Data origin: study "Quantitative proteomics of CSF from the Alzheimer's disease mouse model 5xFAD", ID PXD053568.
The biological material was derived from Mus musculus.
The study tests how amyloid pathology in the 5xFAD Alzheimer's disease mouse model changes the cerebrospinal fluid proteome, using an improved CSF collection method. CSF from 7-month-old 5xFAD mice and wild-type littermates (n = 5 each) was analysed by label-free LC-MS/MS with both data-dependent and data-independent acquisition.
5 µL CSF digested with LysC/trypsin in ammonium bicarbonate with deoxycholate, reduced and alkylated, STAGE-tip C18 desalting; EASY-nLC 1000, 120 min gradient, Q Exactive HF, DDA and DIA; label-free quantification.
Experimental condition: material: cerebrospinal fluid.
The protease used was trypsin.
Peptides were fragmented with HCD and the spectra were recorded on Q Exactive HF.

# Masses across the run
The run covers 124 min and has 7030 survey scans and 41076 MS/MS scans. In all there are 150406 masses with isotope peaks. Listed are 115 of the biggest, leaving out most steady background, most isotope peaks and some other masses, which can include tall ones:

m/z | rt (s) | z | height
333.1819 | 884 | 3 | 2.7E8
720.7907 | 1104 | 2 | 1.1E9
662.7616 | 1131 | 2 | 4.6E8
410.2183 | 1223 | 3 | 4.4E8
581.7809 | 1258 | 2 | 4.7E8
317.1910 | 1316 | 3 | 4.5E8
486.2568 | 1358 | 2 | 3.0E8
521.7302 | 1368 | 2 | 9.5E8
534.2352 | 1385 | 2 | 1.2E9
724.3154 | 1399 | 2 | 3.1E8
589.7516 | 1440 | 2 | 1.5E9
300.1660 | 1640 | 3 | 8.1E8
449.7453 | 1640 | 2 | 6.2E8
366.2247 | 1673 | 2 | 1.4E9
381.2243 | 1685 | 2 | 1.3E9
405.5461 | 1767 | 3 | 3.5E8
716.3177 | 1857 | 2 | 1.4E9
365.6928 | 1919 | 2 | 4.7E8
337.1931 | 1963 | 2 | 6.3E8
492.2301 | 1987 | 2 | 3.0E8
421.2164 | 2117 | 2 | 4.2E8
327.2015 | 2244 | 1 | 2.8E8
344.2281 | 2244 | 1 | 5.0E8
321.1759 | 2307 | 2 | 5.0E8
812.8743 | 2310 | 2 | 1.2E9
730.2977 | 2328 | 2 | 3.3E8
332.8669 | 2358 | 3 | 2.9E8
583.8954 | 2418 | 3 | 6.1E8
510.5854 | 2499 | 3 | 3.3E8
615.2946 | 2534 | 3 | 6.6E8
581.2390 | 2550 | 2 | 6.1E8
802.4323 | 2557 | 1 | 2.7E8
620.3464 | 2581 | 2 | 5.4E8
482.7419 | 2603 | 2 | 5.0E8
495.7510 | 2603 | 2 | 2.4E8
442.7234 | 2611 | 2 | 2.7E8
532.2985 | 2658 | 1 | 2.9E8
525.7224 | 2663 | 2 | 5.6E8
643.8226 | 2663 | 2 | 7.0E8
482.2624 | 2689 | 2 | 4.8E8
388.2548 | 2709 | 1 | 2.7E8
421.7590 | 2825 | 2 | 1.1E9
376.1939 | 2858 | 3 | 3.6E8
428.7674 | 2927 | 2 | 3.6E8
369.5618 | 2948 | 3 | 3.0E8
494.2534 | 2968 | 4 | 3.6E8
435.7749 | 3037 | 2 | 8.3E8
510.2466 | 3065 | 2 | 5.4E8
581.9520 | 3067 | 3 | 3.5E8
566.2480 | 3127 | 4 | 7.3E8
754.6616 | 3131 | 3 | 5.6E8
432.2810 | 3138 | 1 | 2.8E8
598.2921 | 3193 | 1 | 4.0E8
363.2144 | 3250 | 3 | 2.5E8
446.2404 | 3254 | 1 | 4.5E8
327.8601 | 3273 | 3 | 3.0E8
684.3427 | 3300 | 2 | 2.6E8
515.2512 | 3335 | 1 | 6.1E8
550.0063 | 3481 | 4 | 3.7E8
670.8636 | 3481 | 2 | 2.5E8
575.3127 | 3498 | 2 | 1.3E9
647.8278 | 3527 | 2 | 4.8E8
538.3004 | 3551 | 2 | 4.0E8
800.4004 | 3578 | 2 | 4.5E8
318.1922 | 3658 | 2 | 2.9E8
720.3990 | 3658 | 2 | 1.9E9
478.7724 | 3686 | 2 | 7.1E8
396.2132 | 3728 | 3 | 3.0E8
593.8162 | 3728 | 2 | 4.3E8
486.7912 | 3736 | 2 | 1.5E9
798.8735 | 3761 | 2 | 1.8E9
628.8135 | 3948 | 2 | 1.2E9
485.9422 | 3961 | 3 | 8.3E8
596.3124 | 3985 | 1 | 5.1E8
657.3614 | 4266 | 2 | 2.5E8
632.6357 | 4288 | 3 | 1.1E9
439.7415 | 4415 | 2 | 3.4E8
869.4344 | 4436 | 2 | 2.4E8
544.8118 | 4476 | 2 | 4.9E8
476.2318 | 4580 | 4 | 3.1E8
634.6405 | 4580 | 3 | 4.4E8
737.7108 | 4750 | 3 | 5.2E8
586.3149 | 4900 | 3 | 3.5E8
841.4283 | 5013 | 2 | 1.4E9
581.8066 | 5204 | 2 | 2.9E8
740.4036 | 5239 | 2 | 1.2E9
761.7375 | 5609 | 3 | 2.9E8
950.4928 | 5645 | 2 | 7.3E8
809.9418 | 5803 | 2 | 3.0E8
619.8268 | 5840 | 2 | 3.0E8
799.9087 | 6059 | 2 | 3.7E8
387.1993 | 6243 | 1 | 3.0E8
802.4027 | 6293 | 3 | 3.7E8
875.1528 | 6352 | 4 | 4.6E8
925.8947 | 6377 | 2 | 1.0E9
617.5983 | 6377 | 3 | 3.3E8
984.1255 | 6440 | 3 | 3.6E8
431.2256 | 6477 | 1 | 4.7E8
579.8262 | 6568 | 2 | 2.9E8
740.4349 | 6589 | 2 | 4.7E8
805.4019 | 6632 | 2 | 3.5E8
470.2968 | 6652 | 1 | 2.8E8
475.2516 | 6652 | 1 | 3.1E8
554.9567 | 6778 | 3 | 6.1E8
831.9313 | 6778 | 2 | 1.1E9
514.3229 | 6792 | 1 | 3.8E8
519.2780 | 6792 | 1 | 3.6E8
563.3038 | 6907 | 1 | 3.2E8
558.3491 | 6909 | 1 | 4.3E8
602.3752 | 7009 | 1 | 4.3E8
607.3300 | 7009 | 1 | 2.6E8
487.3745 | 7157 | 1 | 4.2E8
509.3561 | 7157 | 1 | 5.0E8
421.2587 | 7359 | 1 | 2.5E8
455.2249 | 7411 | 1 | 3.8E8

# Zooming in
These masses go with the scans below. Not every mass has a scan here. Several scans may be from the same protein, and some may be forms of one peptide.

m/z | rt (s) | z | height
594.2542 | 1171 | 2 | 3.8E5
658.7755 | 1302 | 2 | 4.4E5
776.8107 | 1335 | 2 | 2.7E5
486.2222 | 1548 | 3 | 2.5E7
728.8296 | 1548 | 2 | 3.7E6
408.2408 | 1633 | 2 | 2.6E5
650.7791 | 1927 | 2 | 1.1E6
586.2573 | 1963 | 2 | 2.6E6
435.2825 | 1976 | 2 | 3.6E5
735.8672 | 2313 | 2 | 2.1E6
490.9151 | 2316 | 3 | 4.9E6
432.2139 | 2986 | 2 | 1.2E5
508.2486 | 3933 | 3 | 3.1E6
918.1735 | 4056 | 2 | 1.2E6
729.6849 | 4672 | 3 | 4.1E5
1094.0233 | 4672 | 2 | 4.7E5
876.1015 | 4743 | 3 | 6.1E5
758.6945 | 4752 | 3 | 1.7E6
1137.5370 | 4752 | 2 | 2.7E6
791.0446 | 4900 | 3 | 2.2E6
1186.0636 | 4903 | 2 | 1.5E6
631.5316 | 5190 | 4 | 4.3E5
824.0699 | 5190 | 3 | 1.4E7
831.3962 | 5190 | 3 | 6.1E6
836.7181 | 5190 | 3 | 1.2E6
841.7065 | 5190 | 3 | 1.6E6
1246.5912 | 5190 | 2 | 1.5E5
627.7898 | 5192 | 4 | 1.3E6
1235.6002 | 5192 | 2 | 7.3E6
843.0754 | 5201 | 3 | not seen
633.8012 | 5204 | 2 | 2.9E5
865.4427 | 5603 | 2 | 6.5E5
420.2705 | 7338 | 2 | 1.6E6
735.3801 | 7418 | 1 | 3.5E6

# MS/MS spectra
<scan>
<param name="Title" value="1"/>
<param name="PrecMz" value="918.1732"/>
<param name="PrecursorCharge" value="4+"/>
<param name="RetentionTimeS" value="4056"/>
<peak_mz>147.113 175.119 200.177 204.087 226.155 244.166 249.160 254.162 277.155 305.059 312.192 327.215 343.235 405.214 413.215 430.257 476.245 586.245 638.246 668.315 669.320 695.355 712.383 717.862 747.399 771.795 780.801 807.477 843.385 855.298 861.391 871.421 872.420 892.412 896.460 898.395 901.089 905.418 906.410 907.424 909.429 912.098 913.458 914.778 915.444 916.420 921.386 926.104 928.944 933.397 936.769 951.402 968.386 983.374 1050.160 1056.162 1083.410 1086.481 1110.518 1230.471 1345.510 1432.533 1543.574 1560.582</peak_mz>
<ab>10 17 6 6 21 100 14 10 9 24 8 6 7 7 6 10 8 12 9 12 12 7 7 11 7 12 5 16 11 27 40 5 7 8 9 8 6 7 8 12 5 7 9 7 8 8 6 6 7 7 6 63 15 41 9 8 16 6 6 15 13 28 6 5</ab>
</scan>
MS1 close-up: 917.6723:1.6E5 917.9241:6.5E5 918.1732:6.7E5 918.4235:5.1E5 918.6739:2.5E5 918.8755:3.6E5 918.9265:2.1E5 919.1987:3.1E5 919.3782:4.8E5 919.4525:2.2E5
Identified fragments: no assignments
Leading candidate: unknown

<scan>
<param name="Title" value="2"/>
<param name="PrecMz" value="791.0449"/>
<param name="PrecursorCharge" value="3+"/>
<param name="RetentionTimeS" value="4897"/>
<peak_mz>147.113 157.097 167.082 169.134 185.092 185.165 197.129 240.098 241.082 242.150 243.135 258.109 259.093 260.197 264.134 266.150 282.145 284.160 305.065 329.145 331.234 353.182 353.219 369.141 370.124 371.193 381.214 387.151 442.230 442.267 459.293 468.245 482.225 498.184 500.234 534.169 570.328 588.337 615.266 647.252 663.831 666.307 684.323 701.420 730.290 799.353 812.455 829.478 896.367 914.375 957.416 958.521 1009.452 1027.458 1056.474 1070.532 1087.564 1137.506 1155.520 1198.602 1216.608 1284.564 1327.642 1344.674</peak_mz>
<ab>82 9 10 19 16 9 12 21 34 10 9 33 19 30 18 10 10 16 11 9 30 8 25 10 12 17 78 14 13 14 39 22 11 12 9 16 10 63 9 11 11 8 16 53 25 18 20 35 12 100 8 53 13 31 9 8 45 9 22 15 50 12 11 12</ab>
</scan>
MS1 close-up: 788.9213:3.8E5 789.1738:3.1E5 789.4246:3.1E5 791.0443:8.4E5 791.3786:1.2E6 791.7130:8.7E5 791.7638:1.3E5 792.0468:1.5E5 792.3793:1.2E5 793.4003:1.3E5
Identified fragments: b9 at 914.375; y1 at 147.113; b4 at 381.214; y5 at 588.337; y8 at 958.521; y6 at 701.420; y10 at 1216.608; y9 at 1087.564; y4 at 459.293; y7 at 829.478; EE-H2O internal at 241.082; QE internal at 258.109; b10 at 1027.458; y3 at 331.234; y2 at 260.197; a4 at 353.219; b11 at 1155.520; b5 at 468.245; QE-H2O internal at 240.098; y7-NH3 at 812.455; PV-CO internal at 169.134; EE internal at 259.093; b8 at 799.353; b3-H2O at 264.134; LQE internal at 371.193; SPV internal at 284.160; b7 at 684.323; b2 at 185.092; y10-H2O at 1198.602; y4-NH3 at 442.267; QEE internal at 387.151; b10-H2O at 1009.452; LEQA internal at 442.230; b12 at 1284.564; y11 at 1344.674; b9-H2O at 896.367; PV internal at 197.129; y11-NH3 at 1327.642; y11-H2O++ at 663.831; QEE-H2O internal at 369.141; y5-H2O at 570.328; b3 at 282.145; b2-H2O at 167.082; SPV-H2O internal at 266.150; LQ internal at 242.150; LE internal at 243.135; PVSSED internal at 615.266; LQEE internal at 500.234; b11-H2O at 1137.506; EQA internal at 329.145; a2 at 157.097; LQE-H2O internal at 353.182; b7-H2O at 666.307; y9-NH3 at 1070.532
Leading candidate: PSPVSSEDDLQEEEQLEQAIK
Est. probability: 99%

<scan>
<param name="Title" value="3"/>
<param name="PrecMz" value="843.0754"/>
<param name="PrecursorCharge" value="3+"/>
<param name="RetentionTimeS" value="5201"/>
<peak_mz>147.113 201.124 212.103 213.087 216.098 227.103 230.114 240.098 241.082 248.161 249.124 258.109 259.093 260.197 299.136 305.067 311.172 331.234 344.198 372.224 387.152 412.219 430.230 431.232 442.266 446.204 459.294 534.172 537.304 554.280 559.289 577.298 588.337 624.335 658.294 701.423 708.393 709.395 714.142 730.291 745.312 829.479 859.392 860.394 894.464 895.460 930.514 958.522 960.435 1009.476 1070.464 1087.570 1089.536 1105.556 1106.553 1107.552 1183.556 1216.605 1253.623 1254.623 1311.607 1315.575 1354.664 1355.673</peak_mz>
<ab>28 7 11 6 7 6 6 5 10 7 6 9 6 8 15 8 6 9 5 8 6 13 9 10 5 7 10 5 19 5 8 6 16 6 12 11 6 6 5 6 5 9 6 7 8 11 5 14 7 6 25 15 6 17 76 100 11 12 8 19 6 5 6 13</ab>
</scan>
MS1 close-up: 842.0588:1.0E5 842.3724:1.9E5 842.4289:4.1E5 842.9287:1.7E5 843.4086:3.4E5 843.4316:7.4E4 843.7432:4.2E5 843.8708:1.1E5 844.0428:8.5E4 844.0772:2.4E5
Against scan 2, the neutral mass is about 156.09 Da heavier. The peaks in common include that scan's y3, y4, y5, y6, y7, y8, y9 and y10. Shifted by that mass: scan 2's b4 to 537.304 (b5 here), b5 to 624.335 (b6 here), b9 to 1070.464 (b10 here), b10 to 1183.556 (b11 here), b11 to 1311.607 (b12 here).
Identified fragments: y1 at 147.113; b10 at 1070.464; b5 at 537.304; y5 at 588.337; y9 at 1087.570; y8 at 958.522; y10 at 1216.605; y6 at 701.423; b11 at 1183.556; y4 at 459.294; y7 at 829.479; y3 at 331.234; y2 at 260.197; b12 at 1311.607; b6 at 624.335; QEE internal at 387.152; y4-NH3 at 442.266
Leading candidate: (+57.02)-VPSPVSSEDDLQEEEQLEQAIK
Est. probability: 70%
Other contenders: none of these - 30%

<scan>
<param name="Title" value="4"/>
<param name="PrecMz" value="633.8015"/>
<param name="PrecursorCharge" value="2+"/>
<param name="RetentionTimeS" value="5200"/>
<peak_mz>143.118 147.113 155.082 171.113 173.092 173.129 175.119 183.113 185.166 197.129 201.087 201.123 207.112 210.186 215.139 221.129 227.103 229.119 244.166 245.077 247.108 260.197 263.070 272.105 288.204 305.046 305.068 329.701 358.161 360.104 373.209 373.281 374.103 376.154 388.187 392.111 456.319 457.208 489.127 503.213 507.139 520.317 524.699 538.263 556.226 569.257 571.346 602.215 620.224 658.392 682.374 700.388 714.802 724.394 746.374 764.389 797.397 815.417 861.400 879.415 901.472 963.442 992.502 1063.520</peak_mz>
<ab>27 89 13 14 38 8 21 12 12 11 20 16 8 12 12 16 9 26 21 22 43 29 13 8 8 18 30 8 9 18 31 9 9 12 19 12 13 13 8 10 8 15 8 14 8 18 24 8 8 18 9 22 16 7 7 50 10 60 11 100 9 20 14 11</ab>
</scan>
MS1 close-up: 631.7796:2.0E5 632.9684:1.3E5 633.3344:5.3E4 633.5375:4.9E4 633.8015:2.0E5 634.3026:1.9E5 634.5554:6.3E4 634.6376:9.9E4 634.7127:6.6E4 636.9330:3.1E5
Identified fragments: y7 at 879.415; y1 at 147.113; y7-CH4SO at 815.417; y6 at 764.389; a2 at 247.108; y2 at 260.197; y5-CH4SO at 571.346; y6-CH4SO at 700.388; b3 at 388.187; DED internal at 360.104; y4 at 520.317; y8 at 992.502; y4-CH4SO at 456.319; DM(+15.99)L internal at 376.154; EDM(+15.99) internal at 392.111; y7-H2O at 861.400; b4 at 503.213; EDM(+15.99)-H2O internal at 374.103; LDE internal at 358.161; y3 at 373.281; DEDM(+15.99) internal at 507.139; y6-H2O at 746.374
Leading candidate: (-17.03)-QYLDEDM(+15.99)LLK
Est. probability: 99%

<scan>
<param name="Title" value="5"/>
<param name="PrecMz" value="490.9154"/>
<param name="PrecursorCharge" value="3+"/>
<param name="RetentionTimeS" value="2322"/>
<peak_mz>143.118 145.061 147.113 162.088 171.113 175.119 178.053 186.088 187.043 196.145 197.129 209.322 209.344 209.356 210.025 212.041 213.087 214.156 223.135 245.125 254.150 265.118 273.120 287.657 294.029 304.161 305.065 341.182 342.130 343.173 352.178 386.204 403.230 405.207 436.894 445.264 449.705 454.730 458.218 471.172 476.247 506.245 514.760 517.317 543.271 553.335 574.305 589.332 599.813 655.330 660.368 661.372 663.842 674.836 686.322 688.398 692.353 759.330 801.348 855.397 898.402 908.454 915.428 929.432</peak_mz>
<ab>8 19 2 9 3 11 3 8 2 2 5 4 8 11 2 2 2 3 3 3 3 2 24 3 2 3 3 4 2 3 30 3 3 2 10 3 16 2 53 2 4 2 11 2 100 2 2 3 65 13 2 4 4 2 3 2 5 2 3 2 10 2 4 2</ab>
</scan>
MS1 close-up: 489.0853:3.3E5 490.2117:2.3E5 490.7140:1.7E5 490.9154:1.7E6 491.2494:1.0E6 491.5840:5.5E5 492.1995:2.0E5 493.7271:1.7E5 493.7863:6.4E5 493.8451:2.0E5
Identified fragments: y9++ at 543.271; y10++ at 599.813; y7++ at 458.218; y5++ at 352.178; b3 at 273.120; b2 at 145.061; y7-NH3++ at 449.705; y11-NH3++ at 655.330; y1 at 175.119; y8++ at 514.760; y7-NH3 at 898.402; GQ internal at 186.088; LG-CO internal at 143.118; y12++ at 692.353; y7 at 915.428; y11++ at 663.842; LG internal at 171.113; y3++ at 223.135; a3 at 245.125; b4 at 386.204; y6-NH3 at 801.348; y3 at 445.264; y4++ at 287.657; y5-NH3 at 686.322; y5-H2O++ at 343.173; PD internal at 213.087; PDE internal at 342.130; y8-NH3++ at 506.245; PDEE internal at 471.172; y4 at 574.305
Leading candidate: SGQLGLPDEENRR
Est. probability: 99%

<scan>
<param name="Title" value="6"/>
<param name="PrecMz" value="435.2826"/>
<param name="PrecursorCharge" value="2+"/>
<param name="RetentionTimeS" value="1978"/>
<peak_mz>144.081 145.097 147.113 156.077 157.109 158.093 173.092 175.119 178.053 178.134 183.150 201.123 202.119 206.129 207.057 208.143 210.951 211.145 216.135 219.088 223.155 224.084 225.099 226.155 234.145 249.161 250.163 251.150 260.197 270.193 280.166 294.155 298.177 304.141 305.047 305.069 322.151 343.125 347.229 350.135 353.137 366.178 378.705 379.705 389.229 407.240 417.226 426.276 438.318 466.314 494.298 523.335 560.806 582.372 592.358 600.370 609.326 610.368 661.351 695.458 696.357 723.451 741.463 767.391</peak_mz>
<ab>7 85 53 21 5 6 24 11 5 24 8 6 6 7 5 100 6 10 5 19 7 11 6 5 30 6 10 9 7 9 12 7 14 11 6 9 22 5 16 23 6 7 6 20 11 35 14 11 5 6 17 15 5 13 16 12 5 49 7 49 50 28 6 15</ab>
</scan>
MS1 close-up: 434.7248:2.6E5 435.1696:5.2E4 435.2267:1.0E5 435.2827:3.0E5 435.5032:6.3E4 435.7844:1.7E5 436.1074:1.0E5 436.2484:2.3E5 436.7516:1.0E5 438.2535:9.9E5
Identified fragments: y1 at 147.113; b6 at 610.368; a7 at 695.458; b7 at 723.451; b6-H2O at 592.358; y3 at 347.229; b5 at 523.335; a6 at 582.372; y6 at 600.370; p-H2O++ at 426.276; b2 at 270.193; y2 at 260.197; b4 at 466.314; a4 at 438.318
Leading candidate: RIPVGSLK
Est. probability: 99%
Probably mixed in: TASDFISK/2 at m/z 434.73, with b2 at 173.092; y2 at 234.145; y4 at 494.298; y5 at 609.326; y6 at 696.357; y7 at 767.391

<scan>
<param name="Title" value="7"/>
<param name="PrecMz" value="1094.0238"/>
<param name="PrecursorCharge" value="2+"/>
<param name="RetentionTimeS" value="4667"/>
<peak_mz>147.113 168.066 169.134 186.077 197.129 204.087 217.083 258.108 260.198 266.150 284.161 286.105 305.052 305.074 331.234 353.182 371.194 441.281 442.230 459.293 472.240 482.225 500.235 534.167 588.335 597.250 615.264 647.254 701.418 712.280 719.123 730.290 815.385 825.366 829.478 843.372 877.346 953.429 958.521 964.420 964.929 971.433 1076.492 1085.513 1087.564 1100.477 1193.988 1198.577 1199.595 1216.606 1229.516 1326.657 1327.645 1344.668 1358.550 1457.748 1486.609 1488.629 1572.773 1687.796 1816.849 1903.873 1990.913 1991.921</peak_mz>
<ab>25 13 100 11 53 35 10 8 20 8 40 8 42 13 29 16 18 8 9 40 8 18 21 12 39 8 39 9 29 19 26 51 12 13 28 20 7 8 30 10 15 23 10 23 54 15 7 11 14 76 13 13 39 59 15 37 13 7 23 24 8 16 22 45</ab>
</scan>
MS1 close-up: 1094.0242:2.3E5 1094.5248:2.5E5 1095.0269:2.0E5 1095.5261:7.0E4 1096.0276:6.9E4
Relative to scan 2, the neutral mass is about 184.08 Da lighter. Recurring here: that scan's y4, y5, y6, y7, y8, y9, y10 and y11. Shifted by that mass: that scan's b4 to 197.129 (b2 here), b5 to 284.161 (b3 here), b7 to 500.235 (b5 here), b8 to 615.264 (b6 here), b9 to 730.290 (b7 here).
Identified fragments: a2 at 169.134; y10 at 1216.606; y11 at 1344.668; y9 at 1087.564; b2 at 197.129; b7 at 730.290; y17 isotope at 1991.921; b3 at 284.161; y4 at 459.293; b6 at 615.264; y5 at 588.335; y11-NH3 at 1327.645; y12 at 1457.748; y8 at 958.521; y3 at 331.234; y6 at 701.418; y7 at 829.478; y1 at 147.113; y14 at 1687.796; p-NH3++ at 1085.513; b9 at 971.433; y13 at 1572.773; y17 at 1990.913; b5 at 500.235; y2 at 260.198; b8 at 843.372; b7-H2O at 712.280; b5-H2O at 482.225; b4 at 371.194; y16 at 1903.873; b4-H2O at 353.182; b10 at 1100.477; b12 at 1358.550; b8-H2O at 825.366; b11 at 1229.516; b13 at 1486.609; y11-H2O at 1326.657; SE internal at 217.083; LEQA internal at 442.230; b3-H2O at 266.150; y15 at 1816.849; QE internal at 258.108; a5 at 472.240; b6-H2O at 597.250; y4-H2O at 441.281; b9-H2O at 953.429
Leading candidate: PVSSEDDLQEEEQLEQAIK
Est. probability: 99%

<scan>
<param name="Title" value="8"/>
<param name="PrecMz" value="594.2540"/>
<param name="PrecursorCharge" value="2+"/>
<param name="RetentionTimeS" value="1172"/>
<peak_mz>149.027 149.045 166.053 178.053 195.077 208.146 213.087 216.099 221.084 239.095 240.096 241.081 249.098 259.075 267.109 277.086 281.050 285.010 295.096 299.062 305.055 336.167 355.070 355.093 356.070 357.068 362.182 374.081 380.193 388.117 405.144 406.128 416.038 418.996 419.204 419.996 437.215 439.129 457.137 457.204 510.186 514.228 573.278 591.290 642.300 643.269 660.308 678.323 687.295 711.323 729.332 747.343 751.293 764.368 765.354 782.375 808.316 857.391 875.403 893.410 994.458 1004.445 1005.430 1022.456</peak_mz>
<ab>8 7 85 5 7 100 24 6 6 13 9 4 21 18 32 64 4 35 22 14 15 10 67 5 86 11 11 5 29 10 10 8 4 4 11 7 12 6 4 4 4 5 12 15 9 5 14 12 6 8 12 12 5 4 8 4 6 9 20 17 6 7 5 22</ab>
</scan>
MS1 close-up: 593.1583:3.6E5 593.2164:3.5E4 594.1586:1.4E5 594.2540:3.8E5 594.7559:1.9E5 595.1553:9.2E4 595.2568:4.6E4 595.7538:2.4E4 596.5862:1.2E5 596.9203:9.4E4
Identified fragments: y1 at 166.053; y2-H2O at 277.086; b2 at 267.109; b3 at 380.193; y2 at 295.096; b10 at 1022.456; b2-H2O at 249.098; b9-H2O at 875.403; b9 at 893.410; b6 at 591.290; b7-H2O at 660.308; b7 at 678.323; b4 at 437.215; b6-H2O at 573.278; b8-H2O at 747.343; b4-H2O at 419.204; b3-H2O at 362.182; y3-H2O at 405.144; y3-NH3 at 406.128; b8 at 765.354; b10-H2O at 1004.445; SQ internal at 216.099; y8 at 808.316; y7-CH4SO at 687.295; a10 at 994.458; y7 at 751.293; b10-NH3 at 1005.430; PGSSQ internal at 457.204; y4 at 510.186
Leading candidate: EHLGPGSSQEM(+15.99)
Est. probability: 99%

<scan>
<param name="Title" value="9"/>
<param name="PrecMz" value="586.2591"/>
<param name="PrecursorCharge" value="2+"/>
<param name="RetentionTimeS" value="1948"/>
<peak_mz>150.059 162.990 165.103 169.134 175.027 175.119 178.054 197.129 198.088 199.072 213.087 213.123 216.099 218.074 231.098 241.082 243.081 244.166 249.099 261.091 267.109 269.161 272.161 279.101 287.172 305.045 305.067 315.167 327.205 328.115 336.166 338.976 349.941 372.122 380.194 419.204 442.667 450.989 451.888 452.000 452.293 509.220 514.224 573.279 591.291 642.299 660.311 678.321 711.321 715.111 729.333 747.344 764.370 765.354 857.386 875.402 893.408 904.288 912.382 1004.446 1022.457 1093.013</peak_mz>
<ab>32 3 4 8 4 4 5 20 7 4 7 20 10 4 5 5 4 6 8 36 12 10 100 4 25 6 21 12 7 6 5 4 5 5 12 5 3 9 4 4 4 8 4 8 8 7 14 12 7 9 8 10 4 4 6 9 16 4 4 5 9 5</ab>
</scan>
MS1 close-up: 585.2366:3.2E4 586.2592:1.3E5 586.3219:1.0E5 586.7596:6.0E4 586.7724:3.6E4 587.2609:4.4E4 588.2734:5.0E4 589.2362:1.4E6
Compared with scan 8, the neutral mass is about 15.99 Da lighter. The peaks in common include scan 8's b2, b3, b6, b7, b8, b9 and b10. Moved by the same mass: scan 8's y1 to 150.059, y2 to 279.101.
Identified fragments: y2-H2O at 261.091; y1 at 150.059; b9 at 893.408; b7-H2O at 660.311; b2 at 267.109; b3 at 380.194; b7 at 678.321; b8-H2O at 747.344; b9-H2O at 875.402; b10 at 1022.457; b6-H2O at 573.279; b2-H2O at 249.099; b6 at 591.291; b10-H2O at 1004.446; b4-H2O at 419.204; y2 at 279.101; b8 at 765.354
Leading candidate: EHLGPGSSQEM
Est. probability: 99%

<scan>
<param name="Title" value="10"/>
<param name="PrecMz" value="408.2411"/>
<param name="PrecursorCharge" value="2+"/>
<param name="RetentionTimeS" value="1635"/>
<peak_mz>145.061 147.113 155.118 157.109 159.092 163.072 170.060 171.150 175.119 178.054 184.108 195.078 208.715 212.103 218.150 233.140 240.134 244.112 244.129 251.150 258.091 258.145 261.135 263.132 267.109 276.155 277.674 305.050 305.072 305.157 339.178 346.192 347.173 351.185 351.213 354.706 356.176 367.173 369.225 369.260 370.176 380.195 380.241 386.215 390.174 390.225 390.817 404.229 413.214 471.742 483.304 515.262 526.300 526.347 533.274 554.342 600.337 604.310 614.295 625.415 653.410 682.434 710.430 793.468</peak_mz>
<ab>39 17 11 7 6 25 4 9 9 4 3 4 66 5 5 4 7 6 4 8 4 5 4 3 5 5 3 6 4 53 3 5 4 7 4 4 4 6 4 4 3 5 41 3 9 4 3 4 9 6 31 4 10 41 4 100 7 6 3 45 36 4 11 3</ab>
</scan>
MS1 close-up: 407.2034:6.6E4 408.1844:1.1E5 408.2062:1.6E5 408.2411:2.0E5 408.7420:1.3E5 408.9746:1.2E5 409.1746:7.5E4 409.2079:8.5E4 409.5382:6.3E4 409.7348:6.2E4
Identified fragments: b5 at 554.342; a6 at 625.415; a5 at 526.347; y2-H2O at 145.061; b6 at 653.410; b4 at 483.304; y2 at 163.072; b7 at 710.430; b3 at 369.260; y3-H2O at 244.129; a7 at 682.434; b5++ at 277.674
Leading candidate: RLVNAVGS
Est. probability: 95%

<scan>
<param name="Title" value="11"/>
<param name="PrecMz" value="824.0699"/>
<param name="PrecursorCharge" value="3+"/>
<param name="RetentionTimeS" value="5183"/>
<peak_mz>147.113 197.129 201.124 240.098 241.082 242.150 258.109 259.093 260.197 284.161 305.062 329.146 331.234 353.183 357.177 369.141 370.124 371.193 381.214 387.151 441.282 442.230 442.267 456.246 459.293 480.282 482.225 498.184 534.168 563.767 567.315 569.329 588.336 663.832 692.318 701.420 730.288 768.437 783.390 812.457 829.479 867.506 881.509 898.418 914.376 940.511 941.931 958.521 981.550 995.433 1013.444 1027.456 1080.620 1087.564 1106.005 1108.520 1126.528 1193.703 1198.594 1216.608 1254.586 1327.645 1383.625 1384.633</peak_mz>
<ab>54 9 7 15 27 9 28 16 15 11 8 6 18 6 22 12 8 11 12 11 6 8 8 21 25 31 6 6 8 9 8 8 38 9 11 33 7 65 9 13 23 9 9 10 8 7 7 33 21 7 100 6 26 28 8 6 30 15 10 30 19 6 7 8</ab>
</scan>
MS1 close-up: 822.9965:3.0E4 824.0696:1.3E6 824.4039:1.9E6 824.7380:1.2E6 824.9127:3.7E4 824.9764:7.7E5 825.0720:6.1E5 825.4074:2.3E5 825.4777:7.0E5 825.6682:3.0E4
Against scan 2, the neutral mass is about 99.07 Da heavier. Shared peaks include scan 2's y3, y4, y5, y6, y7, y8, y9 and y10. Shifted by that mass: that scan's b2 to 284.161 (b3 here), b3 to 381.214 (b4 here), b4 to 480.282 (b5 here), b5 to 567.315 (b6 here), b7 to 783.390 (b8 here).
Identified fragments: b10 at 1013.444; y1 at 147.113; y5 at 588.336; y8 at 958.521; y6 at 701.420; b5 at 480.282; y10 at 1216.608; b11 at 1126.528; QE internal at 258.109; y9 at 1087.564; EE-H2O internal at 241.082; y4 at 459.293; y7 at 829.479; b12 at 1254.586; y3 at 331.234; EE internal at 259.093; y2 at 260.197; QE-H2O internal at 240.098; y7-NH3 at 812.457; b4 at 381.214; QEE-H2O internal at 369.141; QEE internal at 387.151; LQE internal at 371.193; b3 at 284.161; b9 at 898.418; y10-H2O at 1198.594; b8 at 783.390; y11-H2O++ at 663.832; LQ internal at 242.150; b2 at 197.129; b6 at 567.315; LEQA internal at 442.230; y4-NH3 at 442.267; b13 isotope at 1384.633; b13 at 1383.625; y8-H2O at 940.511; b10-H2O at 995.433; y4-H2O at 441.282; b11-H2O at 1108.520; y11-NH3 at 1327.645; LQE-H2O internal at 353.183; EQA internal at 329.146
Leading candidate: VPSPVSSEDDLQEEEQLEQAIK
Est. probability: 90%
Other contenders: PVSPVSSEDDLQEEEQLEQAIK - 5%
Probably mixed in: DIQVIVNVPPTVQAR/2 at m/z 824.98, with b3 at 357.177; b4 at 456.246; b5 at 569.329; y7 at 768.437; y8 at 867.506; b8 at 881.509; y9 at 981.550; y10 at 1080.620; y11 at 1193.703

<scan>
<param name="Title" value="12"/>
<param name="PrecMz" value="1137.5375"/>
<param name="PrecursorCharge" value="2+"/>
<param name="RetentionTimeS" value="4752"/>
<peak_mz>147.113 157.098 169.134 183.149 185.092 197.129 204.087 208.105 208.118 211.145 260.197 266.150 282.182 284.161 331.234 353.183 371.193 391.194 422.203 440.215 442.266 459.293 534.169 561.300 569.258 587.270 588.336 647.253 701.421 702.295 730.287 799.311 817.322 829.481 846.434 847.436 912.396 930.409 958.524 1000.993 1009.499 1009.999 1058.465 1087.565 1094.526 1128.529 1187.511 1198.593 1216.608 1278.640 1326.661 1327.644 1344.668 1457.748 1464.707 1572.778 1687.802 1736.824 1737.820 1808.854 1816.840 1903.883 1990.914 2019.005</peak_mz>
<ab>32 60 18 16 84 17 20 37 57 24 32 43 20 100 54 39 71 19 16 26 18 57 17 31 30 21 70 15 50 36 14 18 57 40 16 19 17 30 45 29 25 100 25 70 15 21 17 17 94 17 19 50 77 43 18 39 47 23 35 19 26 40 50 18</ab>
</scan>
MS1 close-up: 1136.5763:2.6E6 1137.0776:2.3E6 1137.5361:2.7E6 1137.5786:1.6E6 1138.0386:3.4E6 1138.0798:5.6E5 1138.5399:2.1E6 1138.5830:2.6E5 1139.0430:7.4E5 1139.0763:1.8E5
Relative to scan 7, the neutral mass is about 87.03 Da heavier. Recurring here: scan 7's y10, y11, y12, y13, y14, y15, y16 and y17. Moved by the same mass: scan 7's b2 to 284.161 (b3 here), b3 to 371.193 (b4 here), b5 to 587.270 (b6 here), b6 to 702.295 (b7 here), b7 to 817.322 (b8 here).
Identified fragments: b3 at 284.161; y10 at 1216.608; b2 at 185.092; y11 at 1344.668; b4 at 371.193; y9 at 1087.565; y5 at 588.336; a2 at 157.098; y4 at 459.293; b8 at 817.322; y3 at 331.234; y11-NH3 at 1327.644; y6 at 701.421; y17 at 1990.914; y14 at 1687.802; y8 at 958.524; y12 at 1457.748; b3-H2O at 266.150; y7 at 829.481; y16 at 1903.883; y13 at 1572.778; b4-H2O at 353.183; b7 at 702.295; y2 at 260.197; y1 at 147.113; b9 at 930.409; b6-H2O at 569.258; y15 at 1816.840; b5-H2O at 440.215; b10 at 1058.465; p-H2O++ at 1128.529; b6 at 587.270; y11-H2O at 1326.661; y4-NH3 at 442.266; PV-CO internal at 169.134; b8-H2O at 799.311; y10-H2O at 1198.593; b11 at 1187.511; b9-H2O at 912.396; PV internal at 197.129
Leading candidate: SPVSSEDDLQEEEQLEQAIK
Est. probability: 99%

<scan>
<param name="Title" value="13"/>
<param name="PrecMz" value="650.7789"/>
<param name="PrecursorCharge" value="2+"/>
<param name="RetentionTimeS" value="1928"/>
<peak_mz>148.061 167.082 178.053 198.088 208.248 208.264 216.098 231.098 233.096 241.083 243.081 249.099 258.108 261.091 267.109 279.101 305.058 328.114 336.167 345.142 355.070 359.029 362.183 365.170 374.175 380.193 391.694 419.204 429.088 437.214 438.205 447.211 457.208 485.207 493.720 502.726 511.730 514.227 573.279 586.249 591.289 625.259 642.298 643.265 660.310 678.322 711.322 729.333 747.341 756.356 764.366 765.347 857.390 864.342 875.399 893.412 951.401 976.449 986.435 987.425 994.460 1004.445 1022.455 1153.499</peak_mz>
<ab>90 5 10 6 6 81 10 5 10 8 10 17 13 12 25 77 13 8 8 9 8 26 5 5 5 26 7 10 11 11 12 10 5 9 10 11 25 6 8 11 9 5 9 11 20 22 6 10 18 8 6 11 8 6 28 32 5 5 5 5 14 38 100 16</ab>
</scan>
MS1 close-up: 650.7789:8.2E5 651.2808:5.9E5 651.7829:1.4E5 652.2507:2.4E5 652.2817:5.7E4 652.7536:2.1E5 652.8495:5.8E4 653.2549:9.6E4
Against scan 9, the neutral mass is about 129.04 Da heavier. Shared peaks include scan 9's b2, b3, b6, b7, b8, b9 and b10. Shifted by that mass: scan 9's y1 to 279.101 (y2 here).
Identified fragments: b10 at 1022.455; y1 at 148.061; y2 at 279.101; b10-H2O at 1004.445; b9 at 893.412; b9-H2O at 875.399; b3 at 380.193; b10++ at 511.730; b2 at 267.109; b7 at 678.322; b7-H2O at 660.310; b8-H2O at 747.341; b2-H2O at 249.099; b11 at 1153.499; a10 at 994.460; QE internal at 258.108; b9-H2O++ at 438.205; y2-H2O at 261.091; b10-H2O++ at 502.726; b4 at 437.214; PGSSQE internal at 586.249; b8 at 765.347; SQ internal at 216.098; b9++ at 447.211; b4-H2O at 419.204; b6 at 591.289; SQE internal at 345.142; b6-H2O at 573.279; y8 at 864.342; SQ-H2O internal at 198.088; b8-H2O++ at 374.175; b3-H2O at 362.183; PGSSQ internal at 457.208
Leading candidate: EHLGPGSSQEME
Est. probability: 99%

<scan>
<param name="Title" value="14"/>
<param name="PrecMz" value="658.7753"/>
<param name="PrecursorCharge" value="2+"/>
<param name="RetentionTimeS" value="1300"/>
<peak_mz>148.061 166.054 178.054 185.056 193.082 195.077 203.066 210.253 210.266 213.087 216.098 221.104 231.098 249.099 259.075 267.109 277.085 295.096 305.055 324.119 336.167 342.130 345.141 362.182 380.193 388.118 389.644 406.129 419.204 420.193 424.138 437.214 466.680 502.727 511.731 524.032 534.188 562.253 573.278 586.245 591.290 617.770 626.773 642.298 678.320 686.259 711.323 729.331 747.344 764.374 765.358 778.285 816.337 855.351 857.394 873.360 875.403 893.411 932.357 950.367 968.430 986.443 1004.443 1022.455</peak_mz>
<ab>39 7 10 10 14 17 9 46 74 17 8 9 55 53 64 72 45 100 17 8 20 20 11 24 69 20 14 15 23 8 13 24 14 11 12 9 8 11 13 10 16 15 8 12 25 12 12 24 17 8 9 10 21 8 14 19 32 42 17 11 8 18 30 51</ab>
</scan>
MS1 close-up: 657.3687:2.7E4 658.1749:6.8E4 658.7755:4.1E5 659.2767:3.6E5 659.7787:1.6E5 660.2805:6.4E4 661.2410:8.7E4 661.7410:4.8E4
Compared with scan 13, this peptide measures about 15.99 Da heavier. Recurring here: that scan's b4, b6, b7, b8, b9, b10, b10++ and y1. Shifted by that mass: that scan's y2 to 295.096.
Identified fragments: y2 at 295.096; b2 at 267.109; b3 at 380.193; y2-CH4SO at 231.098; b2-H2O at 249.099; b10 at 1022.455; y2-H2O at 277.085; b9 at 893.411; y1 at 148.061; b9-H2O at 875.403; b10-H2O at 1004.443; b7 at 678.320; b4 at 437.214; b3-H2O at 362.182; b4-H2O at 419.204; y8-CH4SO at 816.337; y9-CH4SO at 873.360; y10-CH4SO at 986.443; b8-H2O at 747.344; b6 at 591.290; y3-H2O at 406.129; b6-H2O at 573.278; y3 at 424.138; b10++ at 511.731; SQE internal at 345.141; b10-H2O++ at 502.727; PGSSQE internal at 586.245; b8 at 765.358; p-CH4SO++ at 626.773; y4-H2O at 534.188; SQ internal at 216.098
Leading candidate: EHLGPGSSQEM(+15.99)E
Est. probability: 99%

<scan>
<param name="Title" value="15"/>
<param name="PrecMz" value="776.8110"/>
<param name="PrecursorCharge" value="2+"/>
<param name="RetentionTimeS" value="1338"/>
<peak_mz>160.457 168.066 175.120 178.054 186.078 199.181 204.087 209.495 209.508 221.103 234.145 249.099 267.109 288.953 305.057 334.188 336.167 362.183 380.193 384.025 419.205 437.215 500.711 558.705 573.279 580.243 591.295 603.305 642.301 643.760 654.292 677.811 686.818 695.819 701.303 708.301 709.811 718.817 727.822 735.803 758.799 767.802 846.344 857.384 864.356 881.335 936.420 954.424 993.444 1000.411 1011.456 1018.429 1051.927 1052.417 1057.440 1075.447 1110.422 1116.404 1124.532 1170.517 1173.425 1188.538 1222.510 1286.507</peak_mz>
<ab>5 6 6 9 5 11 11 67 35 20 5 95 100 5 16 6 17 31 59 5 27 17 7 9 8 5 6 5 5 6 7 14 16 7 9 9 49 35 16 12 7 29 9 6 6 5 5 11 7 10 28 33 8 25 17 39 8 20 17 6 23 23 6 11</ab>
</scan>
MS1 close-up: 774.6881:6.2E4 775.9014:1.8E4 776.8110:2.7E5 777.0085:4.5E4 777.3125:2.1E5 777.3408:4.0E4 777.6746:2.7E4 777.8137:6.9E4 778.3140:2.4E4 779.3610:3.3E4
Relative to scan 14, this peptide measures about 236.07 Da heavier. Shared peaks include that scan's b2, b3, b4 and b6.
Identified fragments: b2 at 267.109; b2-H2O at 249.099; b3 at 380.193; y10-H3PO4 at 1075.447; y9-H3PO4 at 1018.429; b3-H2O at 362.183; p-H2O++ at 767.802; b4-H2O at 419.205; y11-H3PO4 at 1188.538; y10 at 1173.425; y9 at 1116.404; b4 at 437.215; p-H3PO4++ at 727.822; y11 at 1286.507; y9++ at 558.705; y5 at 708.301; b6-H2O at 573.279; y1 at 175.120; y11-CH4SO at 1222.510; y7-H3PO4 at 864.356; y11++ at 643.760; b6 at 591.295; y4 at 580.243
Leading candidate: EHLGPGS(+79.97)SQEM(+15.99)ER
Est. probability: 65%
Other contenders: EHLGPGSS(+79.97)QEM(+15.99)ER - 30%

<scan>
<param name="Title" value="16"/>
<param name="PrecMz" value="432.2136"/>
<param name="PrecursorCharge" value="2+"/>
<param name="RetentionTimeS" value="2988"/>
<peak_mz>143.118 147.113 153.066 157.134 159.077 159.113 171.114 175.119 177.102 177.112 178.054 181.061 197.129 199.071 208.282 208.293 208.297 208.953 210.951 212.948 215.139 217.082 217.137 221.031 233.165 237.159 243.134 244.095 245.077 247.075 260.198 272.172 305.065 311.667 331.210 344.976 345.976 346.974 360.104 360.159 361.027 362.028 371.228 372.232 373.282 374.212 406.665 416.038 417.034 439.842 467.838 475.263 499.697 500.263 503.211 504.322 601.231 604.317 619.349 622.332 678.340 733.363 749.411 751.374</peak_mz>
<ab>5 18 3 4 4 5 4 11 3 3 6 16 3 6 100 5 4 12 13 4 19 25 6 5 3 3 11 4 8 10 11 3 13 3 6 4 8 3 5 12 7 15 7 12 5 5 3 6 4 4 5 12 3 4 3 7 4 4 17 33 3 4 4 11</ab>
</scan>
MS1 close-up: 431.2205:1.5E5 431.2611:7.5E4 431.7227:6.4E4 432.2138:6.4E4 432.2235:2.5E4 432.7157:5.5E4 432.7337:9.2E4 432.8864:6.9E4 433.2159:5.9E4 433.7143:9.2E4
Compared with scan 4, the neutral mass is about 403.18 Da lighter. Recurring here: scan 4's y1, y2 and y3.
Identified fragments: a2 at 217.082; y1 at 147.113; y5 at 619.349; y2 at 260.198; b2 at 245.077; y4 at 504.322; b3 at 360.104; y3 at 373.282
Leading candidate: DEDMLLK
Est. probability: 95%

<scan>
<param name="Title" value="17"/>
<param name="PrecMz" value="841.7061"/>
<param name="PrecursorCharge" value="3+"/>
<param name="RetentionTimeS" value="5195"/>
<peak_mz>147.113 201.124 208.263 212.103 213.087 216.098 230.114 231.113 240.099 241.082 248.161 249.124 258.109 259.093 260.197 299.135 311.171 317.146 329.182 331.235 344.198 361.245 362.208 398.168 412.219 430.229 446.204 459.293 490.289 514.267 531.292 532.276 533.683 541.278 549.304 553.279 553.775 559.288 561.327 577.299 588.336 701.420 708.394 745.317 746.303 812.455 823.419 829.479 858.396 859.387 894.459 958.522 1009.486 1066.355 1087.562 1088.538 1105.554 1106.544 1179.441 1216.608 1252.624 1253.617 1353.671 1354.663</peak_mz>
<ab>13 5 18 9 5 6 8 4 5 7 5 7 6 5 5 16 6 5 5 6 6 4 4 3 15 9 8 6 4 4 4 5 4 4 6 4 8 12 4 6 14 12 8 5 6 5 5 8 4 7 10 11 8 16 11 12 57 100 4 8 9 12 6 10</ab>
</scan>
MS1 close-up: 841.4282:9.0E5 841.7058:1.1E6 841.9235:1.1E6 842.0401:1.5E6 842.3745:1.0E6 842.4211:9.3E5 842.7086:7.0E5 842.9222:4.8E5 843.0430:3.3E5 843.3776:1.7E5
Compared with scan 11, this peptide measures about 52.91 Da heavier. Shared peaks include scan 11's y3, y4, y5, y6, y7, y8, y9 and y10. Moved by the same mass: scan 11's b10 to 1066.355, b11 to 1179.441.
Identified fragments: b10 at 1066.355; y5 at 588.336; y1 at 147.113; y6 at 701.420; y8 at 958.522; y9 at 1087.562; y10 at 1216.608; y7 at 829.479; y4 at 459.293; y3 at 331.235; b6-H2O at 549.304; y2 at 260.197; y7-NH3 at 812.455; b11 at 1179.441
Leading candidate: VPSPVSSEDDLQEEEQLEQAIK plus an iron(III) ion in place of three protons (+52.911 Da), site not determined
Est. probability: 90%

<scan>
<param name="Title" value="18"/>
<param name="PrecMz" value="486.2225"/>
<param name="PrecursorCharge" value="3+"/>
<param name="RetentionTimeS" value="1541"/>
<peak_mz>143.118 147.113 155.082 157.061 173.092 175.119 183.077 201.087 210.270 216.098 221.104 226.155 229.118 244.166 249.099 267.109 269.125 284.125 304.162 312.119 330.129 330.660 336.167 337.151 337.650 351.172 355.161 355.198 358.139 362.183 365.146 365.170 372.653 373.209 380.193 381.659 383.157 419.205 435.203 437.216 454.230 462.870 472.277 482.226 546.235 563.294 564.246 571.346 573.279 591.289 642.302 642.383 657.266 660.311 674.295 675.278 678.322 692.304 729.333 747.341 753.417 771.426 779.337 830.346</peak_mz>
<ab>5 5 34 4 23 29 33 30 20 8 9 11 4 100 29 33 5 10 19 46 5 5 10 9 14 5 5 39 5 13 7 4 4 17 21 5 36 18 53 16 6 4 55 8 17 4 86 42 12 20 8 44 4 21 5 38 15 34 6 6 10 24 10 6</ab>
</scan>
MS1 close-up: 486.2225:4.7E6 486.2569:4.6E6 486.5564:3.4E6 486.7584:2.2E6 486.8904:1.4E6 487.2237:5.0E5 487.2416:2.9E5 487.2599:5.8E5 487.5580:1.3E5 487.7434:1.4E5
Relative to scan 13, this peptide measures about 156.10 Da heavier. The peaks in common include that scan's b2, b3, b4, b6 and b7. Shifted by that mass: that scan's y1 to 304.162 (y2 here), y2 to 435.203 (y3 here).
Identified fragments: y4 at 564.246; y3 at 435.203; y5-NH3 at 675.278; y5 at 692.304; GP internal at 155.082; b2 at 267.109; y1 at 175.119; b2-H2O at 249.099; b3 at 380.193; b7-H2O at 660.311; b6 at 591.289; y2 at 304.162; b4-H2O at 419.205; y4-H2O at 546.235; b4 at 437.216; b7 at 678.322; y5-H2O++ at 337.650; b3-H2O at 362.183; b6-H2O at 573.279; y6 at 779.337; SQ internal at 216.098; b8-H2O at 747.341; y5-H2O at 674.295; b7-H2O++ at 330.660; y6-NH3++ at 381.659; a6 at 563.294
Leading candidate: EHLGPGSSQEMER
Est. probability: 99%

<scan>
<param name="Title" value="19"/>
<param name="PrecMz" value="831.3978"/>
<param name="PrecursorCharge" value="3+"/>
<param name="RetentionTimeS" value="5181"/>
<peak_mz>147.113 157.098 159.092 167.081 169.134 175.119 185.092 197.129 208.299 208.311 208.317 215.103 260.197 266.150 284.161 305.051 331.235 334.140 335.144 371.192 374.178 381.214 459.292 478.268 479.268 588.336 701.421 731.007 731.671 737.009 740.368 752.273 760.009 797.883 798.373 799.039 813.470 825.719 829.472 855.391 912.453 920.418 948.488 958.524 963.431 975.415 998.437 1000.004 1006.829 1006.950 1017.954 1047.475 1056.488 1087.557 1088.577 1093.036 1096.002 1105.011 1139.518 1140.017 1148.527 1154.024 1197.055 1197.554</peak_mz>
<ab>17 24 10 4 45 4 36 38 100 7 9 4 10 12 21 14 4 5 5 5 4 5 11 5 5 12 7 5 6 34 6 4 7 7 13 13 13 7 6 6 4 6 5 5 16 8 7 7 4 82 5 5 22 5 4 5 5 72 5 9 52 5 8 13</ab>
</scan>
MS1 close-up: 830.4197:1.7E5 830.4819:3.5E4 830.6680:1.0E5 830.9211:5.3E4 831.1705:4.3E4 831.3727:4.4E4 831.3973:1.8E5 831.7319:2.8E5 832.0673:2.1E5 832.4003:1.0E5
Relative to scan 11, this peptide measures about 21.98 Da heavier. The peaks in common include scan 11's y2, y3, y4, y5, y6, y7, y8 and y9.
Identified fragments: y17++ at 1006.950; y19++ at 1105.011; y20++ at 1148.527; a2 at 169.134; b2 at 197.129; PS internal at 185.092; y19+++ at 737.009; PS-CO internal at 157.098; y18++ at 1056.488; b3 at 284.161; y1 at 147.113; y16++ at 963.431; y21++ isotope at 1197.554; y21+++ at 798.373; b3-H2O at 266.150; y5 at 588.336; y4 at 459.292; y2 at 260.197; y20-NH3++ at 1140.017; y21++ at 1197.055; y6 at 701.421; p-NH3+++ at 825.719; y17-NH3++ at 998.437; y13++ at 797.883; y12++ at 740.368; y14++ at 855.391; y7 at 829.472; b4 at 381.214; y20-H2O++ at 1139.518; y8 at 958.524; y19-H2O++ at 1096.002; EQL internal at 371.192; y9 at 1087.557; y18-H2O++ at 1047.475; y3 at 331.235; PS-H2O internal at 167.081
Leading candidate: VPSPVSSEDDLQEEEQLEQAIK and a sodium ion in place of a proton (+21.982 Da), position not fixed by the fragments
Est. probability: 90%

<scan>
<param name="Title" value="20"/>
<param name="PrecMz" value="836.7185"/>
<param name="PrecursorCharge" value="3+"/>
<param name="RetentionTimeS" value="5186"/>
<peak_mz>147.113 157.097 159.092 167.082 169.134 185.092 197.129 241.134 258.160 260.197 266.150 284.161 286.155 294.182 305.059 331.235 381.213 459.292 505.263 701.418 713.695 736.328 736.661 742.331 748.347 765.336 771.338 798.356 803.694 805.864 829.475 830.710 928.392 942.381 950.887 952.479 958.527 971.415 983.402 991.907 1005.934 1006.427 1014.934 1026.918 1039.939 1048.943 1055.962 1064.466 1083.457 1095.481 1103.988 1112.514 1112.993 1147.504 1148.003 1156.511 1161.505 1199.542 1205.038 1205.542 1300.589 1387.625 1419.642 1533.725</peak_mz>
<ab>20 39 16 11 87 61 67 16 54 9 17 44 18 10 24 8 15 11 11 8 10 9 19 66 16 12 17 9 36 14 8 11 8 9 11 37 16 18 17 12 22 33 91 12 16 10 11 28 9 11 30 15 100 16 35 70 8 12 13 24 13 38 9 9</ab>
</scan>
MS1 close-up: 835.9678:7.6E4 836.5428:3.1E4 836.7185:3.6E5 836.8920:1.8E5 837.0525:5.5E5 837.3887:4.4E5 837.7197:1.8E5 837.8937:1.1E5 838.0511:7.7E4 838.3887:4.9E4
Against scan 11, the neutral mass is about 37.95 Da heavier. Recurring here: that scan's b4, y1, y2, y3, y4, y6, y7 and y8.
Identified fragments: y19++ at 1112.993; y17++ at 1014.934; a2 at 169.134; y20++ at 1156.511; b2 at 197.129; y19+++ at 742.331; PS internal at 185.092; b3 at 284.161; PS-CO internal at 157.097; y21+++ at 803.694; y20-NH3++ at 1148.003; y17-NH3++ at 1006.427; y19-H2O++ at 1103.988; y18++ at 1064.466; y21++ isotope at 1205.542; y17-H2O++ at 1005.934; y1 at 147.113; y16++ at 971.415; y5-NH3++ at 286.155; y20+++ at 771.338; b3-H2O at 266.150; y20-H2O++ at 1147.504; y8 at 958.527; b4 at 381.213; y13++ at 805.864; y21++ at 1205.038; y18-NH3++ at 1055.962; PS-H2O internal at 167.082; y4 at 459.292; p-H2O+++ at 830.710; y2 at 260.197; y3 at 331.235; y6 at 701.418; y7 at 829.475
Leading candidate: VPSPVSSEDDLQEEEQLEQAIK plus a calcium ion in place of two protons (+37.947 Da), site not determined
Est. probability: 90%

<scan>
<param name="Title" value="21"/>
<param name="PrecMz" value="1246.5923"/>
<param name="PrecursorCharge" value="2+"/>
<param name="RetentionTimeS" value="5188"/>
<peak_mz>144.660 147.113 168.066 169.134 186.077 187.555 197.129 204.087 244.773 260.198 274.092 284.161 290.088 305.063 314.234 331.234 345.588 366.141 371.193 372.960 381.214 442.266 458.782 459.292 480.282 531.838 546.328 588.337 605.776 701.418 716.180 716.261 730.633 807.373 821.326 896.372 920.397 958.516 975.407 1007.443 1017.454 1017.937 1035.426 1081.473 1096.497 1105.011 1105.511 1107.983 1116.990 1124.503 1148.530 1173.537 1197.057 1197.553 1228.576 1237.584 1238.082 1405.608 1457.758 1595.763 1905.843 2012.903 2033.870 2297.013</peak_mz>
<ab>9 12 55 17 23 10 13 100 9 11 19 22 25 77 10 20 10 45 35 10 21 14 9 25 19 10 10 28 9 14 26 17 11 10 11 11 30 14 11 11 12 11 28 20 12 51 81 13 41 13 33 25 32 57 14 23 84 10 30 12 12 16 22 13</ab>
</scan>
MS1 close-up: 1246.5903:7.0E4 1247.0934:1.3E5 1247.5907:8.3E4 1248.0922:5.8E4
The same neutral mass as scan 19, in a different charge state and at about the same time. A modification may sit on another residue here, which would move the fragments between the two sites. The peaks in common include scan 19's y2, y3, y4, y5, y6, y8, y19++ and y21++.
Identified fragments: p-NH3++ at 1238.082; y19++ isotope at 1105.511; y21++ isotope at 1197.553; y19++ at 1105.011; LQE internal at 371.193; y21++ at 1197.057; y12 at 1457.758; b9 at 920.397; b10 at 1035.426; y5 at 588.337; y4 at 459.292; p-H2O++ at 1237.584; b3 at 284.161; b18 at 2033.870; b4 at 381.214; y3 at 331.234; b5 at 480.282; a2 at 169.134; y17 at 2012.903; y8 at 958.516; y6 at 701.418; y4-NH3 at 442.266; b2 at 197.129; y1 at 147.113; y19-NH3++ at 1096.497; y2 at 260.198; b13 at 1405.608
Leading candidate: VPSPVSSEDDLQEEEQLEQAIK and a sodium ion in place of a proton (+21.982 Da), position not fixed by the fragments
Est. probability: 90%

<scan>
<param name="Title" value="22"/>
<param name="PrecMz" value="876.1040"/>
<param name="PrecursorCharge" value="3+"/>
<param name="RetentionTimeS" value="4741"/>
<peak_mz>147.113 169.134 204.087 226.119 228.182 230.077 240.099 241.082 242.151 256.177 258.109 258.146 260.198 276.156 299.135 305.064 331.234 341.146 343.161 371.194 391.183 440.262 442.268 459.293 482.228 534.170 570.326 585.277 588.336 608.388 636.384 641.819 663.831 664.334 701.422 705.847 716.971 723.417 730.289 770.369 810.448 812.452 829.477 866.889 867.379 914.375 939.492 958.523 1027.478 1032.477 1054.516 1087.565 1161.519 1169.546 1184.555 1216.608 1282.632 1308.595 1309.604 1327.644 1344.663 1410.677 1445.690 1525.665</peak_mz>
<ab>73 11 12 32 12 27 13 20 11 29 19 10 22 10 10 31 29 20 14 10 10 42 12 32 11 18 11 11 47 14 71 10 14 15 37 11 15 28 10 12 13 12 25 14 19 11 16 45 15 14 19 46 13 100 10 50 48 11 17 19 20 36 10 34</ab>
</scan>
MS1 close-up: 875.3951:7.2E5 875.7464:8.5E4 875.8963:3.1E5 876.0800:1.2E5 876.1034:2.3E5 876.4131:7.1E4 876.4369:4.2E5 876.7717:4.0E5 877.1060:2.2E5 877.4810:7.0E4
Compared with scan 11, this peptide measures about 156.10 Da heavier. The peaks in common include scan 11's y3, y4, y5, y6, y7, y8, y9 and y10. Moved by the same mass: scan 11's b3 to 440.262 (b4 here), b5 to 636.384 (b6 here), b6 to 723.417 (b7 here), b8 to 939.492 (b9 here), b9 to 1054.516 (b10 here).
Identified fragments: b11 at 1169.546; y1 at 147.113; b6 at 636.384; y10 at 1216.608; b12 at 1282.632; y5 at 588.336; y9 at 1087.565; y8 at 958.523; b4 at 440.262; y6 at 701.422; b13 at 1410.677; y4 at 459.293; b2 at 256.177; y3 at 331.234; b7 at 723.417; y7 at 829.477; y2 at 260.198; y11 at 1344.663; QE internal at 258.109; y11-NH3 at 1327.644; b10 at 1054.516; b9 at 939.492; y11-H2O++ isotope at 664.334; y11-H2O++ at 663.831; a6 at 608.388; QE-H2O internal at 240.099; b8 at 810.448; b14++ at 770.369; a2 at 228.182; y4-NH3 at 442.268; y7-NH3 at 812.452; b13++ at 705.847; y5-H2O at 570.326; LQ internal at 242.151; b11++ at 585.277; b12++ at 641.819; LQE internal at 371.194
Leading candidate: RVPSPVSSEDDLQEEEQLEQAIK
Est. probability: 99%

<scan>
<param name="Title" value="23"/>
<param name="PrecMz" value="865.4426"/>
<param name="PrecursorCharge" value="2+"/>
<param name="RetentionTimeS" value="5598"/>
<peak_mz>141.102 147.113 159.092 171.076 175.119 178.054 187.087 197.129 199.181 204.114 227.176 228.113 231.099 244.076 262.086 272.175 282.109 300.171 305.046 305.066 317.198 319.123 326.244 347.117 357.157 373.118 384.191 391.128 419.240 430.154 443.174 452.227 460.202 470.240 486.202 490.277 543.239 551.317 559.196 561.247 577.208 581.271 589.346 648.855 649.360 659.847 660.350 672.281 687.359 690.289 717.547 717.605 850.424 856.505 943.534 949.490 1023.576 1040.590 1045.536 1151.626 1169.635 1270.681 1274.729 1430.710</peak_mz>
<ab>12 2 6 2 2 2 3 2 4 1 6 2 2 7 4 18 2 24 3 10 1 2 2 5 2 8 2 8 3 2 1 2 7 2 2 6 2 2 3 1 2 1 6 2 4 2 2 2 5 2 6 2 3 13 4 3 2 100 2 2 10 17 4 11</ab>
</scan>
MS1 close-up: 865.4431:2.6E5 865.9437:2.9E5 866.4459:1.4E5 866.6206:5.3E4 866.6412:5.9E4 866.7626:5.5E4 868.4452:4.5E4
Identified fragments: y10 at 1040.590; b2 at 300.171; y2 at 272.175; y12 at 1270.681; y8 at 856.505; y13 at 1430.710; y11 at 1169.635; C(+57.02)TE internal at 391.128; C(+57.02)TE-H2O internal at 373.118; b3 at 460.202; C(+57.02)T-H2O internal at 244.076; W immonium at 159.092; y4 at 490.277; y5 at 589.346; WC(+57.02) internal at 347.117; C(+57.02)T internal at 262.086; y9 at 943.534; y3 at 419.240; y1 at 175.119; b4-H2O at 543.239; y11-H2O at 1151.626; WC(+57.02)TE internal at 577.208; b5 at 690.289; WC(+57.02)-CO internal at 319.123; PSPGIV internal at 551.317; TE internal at 231.099; b5-H2O at 672.281; b4 at 561.247
Leading candidate: IWC(+57.02)TEPSPGIVAFPR
Est. probability: 99%

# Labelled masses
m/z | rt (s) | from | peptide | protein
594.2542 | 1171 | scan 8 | EHLGPGSSQEM(+15.99) | Scg2
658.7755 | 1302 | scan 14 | EHLGPGSSQEM(+15.99)E | Scg2
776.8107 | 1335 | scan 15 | EHLGPGS(+79.97)SQEM(+15.99)ER (site uncertain) | Scg2
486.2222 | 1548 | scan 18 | EHLGPGSSQEMER | Scg2
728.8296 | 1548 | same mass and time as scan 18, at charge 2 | EHLGPGSSQEMER | Scg2
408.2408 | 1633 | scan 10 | RLVNAVGS | Scg2
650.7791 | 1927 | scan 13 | EHLGPGSSQEME | Scg2
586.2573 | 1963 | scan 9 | EHLGPGSSQEM | Scg2
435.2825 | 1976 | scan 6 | RIPVGSLK | Scg2
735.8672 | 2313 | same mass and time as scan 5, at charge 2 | SGQLGLPDEENRR | Scg2
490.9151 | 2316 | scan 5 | SGQLGLPDEENRR | Scg2
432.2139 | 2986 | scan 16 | DEDMLLK | Scg2
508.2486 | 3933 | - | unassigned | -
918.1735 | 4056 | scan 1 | unassigned | -
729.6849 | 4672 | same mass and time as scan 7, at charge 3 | PVSSEDDLQEEEQLEQAIK | Scg2
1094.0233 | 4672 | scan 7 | PVSSEDDLQEEEQLEQAIK | Scg2
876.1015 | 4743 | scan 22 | RVPSPVSSEDDLQEEEQLEQAIK | Scg2
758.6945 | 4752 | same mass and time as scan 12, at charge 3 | SPVSSEDDLQEEEQLEQAIK | Scg2
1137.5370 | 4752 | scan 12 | SPVSSEDDLQEEEQLEQAIK | Scg2
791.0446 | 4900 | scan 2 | PSPVSSEDDLQEEEQLEQAIK | Scg2
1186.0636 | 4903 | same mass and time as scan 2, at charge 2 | PSPVSSEDDLQEEEQLEQAIK | Scg2
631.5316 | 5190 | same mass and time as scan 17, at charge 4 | VPSPVSSEDDLQEEEQLEQAIK with an iron(III) ion in place of three protons (+52.911 Da) (unlocalised) | Scg2
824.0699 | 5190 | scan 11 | VPSPVSSEDDLQEEEQLEQAIK | Scg2
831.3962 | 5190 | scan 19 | VPSPVSSEDDLQEEEQLEQAIK with a sodium ion in place of a proton (+21.982 Da); the site is not settled | Scg2
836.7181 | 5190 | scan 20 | VPSPVSSEDDLQEEEQLEQAIK with a calcium ion in place of two protons (+37.947 Da); the site is not settled | Scg2
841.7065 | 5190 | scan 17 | VPSPVSSEDDLQEEEQLEQAIK, carrying an iron(III) ion in place of three protons (+52.911 Da) at an undetermined site | Scg2
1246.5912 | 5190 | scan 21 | VPSPVSSEDDLQEEEQLEQAIK + a sodium ion in place of a proton (+21.982 Da) (site open) | Scg2
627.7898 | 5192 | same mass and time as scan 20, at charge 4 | VPSPVSSEDDLQEEEQLEQAIK, carrying a calcium ion in place of two protons (+37.947 Da) at an undetermined site | Scg2
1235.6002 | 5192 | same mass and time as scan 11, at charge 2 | VPSPVSSEDDLQEEEQLEQAIK | Scg2
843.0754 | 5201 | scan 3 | (+57.02)-VPSPVSSEDDLQEEEQLEQAIK (uncertain) | Scg2, if the peptide is right
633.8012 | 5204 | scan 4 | (-17.03)-QYLDEDM(+15.99)LLK | Scg2
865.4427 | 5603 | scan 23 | IWC(+57.02)TEPSPGIVAFPR | Ntrk2
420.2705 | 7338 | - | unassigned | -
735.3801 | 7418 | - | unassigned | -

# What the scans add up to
- Scans 2, 4, 5, 6, 7, 8, 9, 10, 11, 12, 13, 14, 15, 16, 17, 18, 19, 20, 21 and 22: 13 peptides of Secretogranin-2 (Scg2, Q03517). These scans cover residues 287-299, 318-325, 526-561, 568-575 and 583-592 of its 617 residues. Scan 3 may belong here too.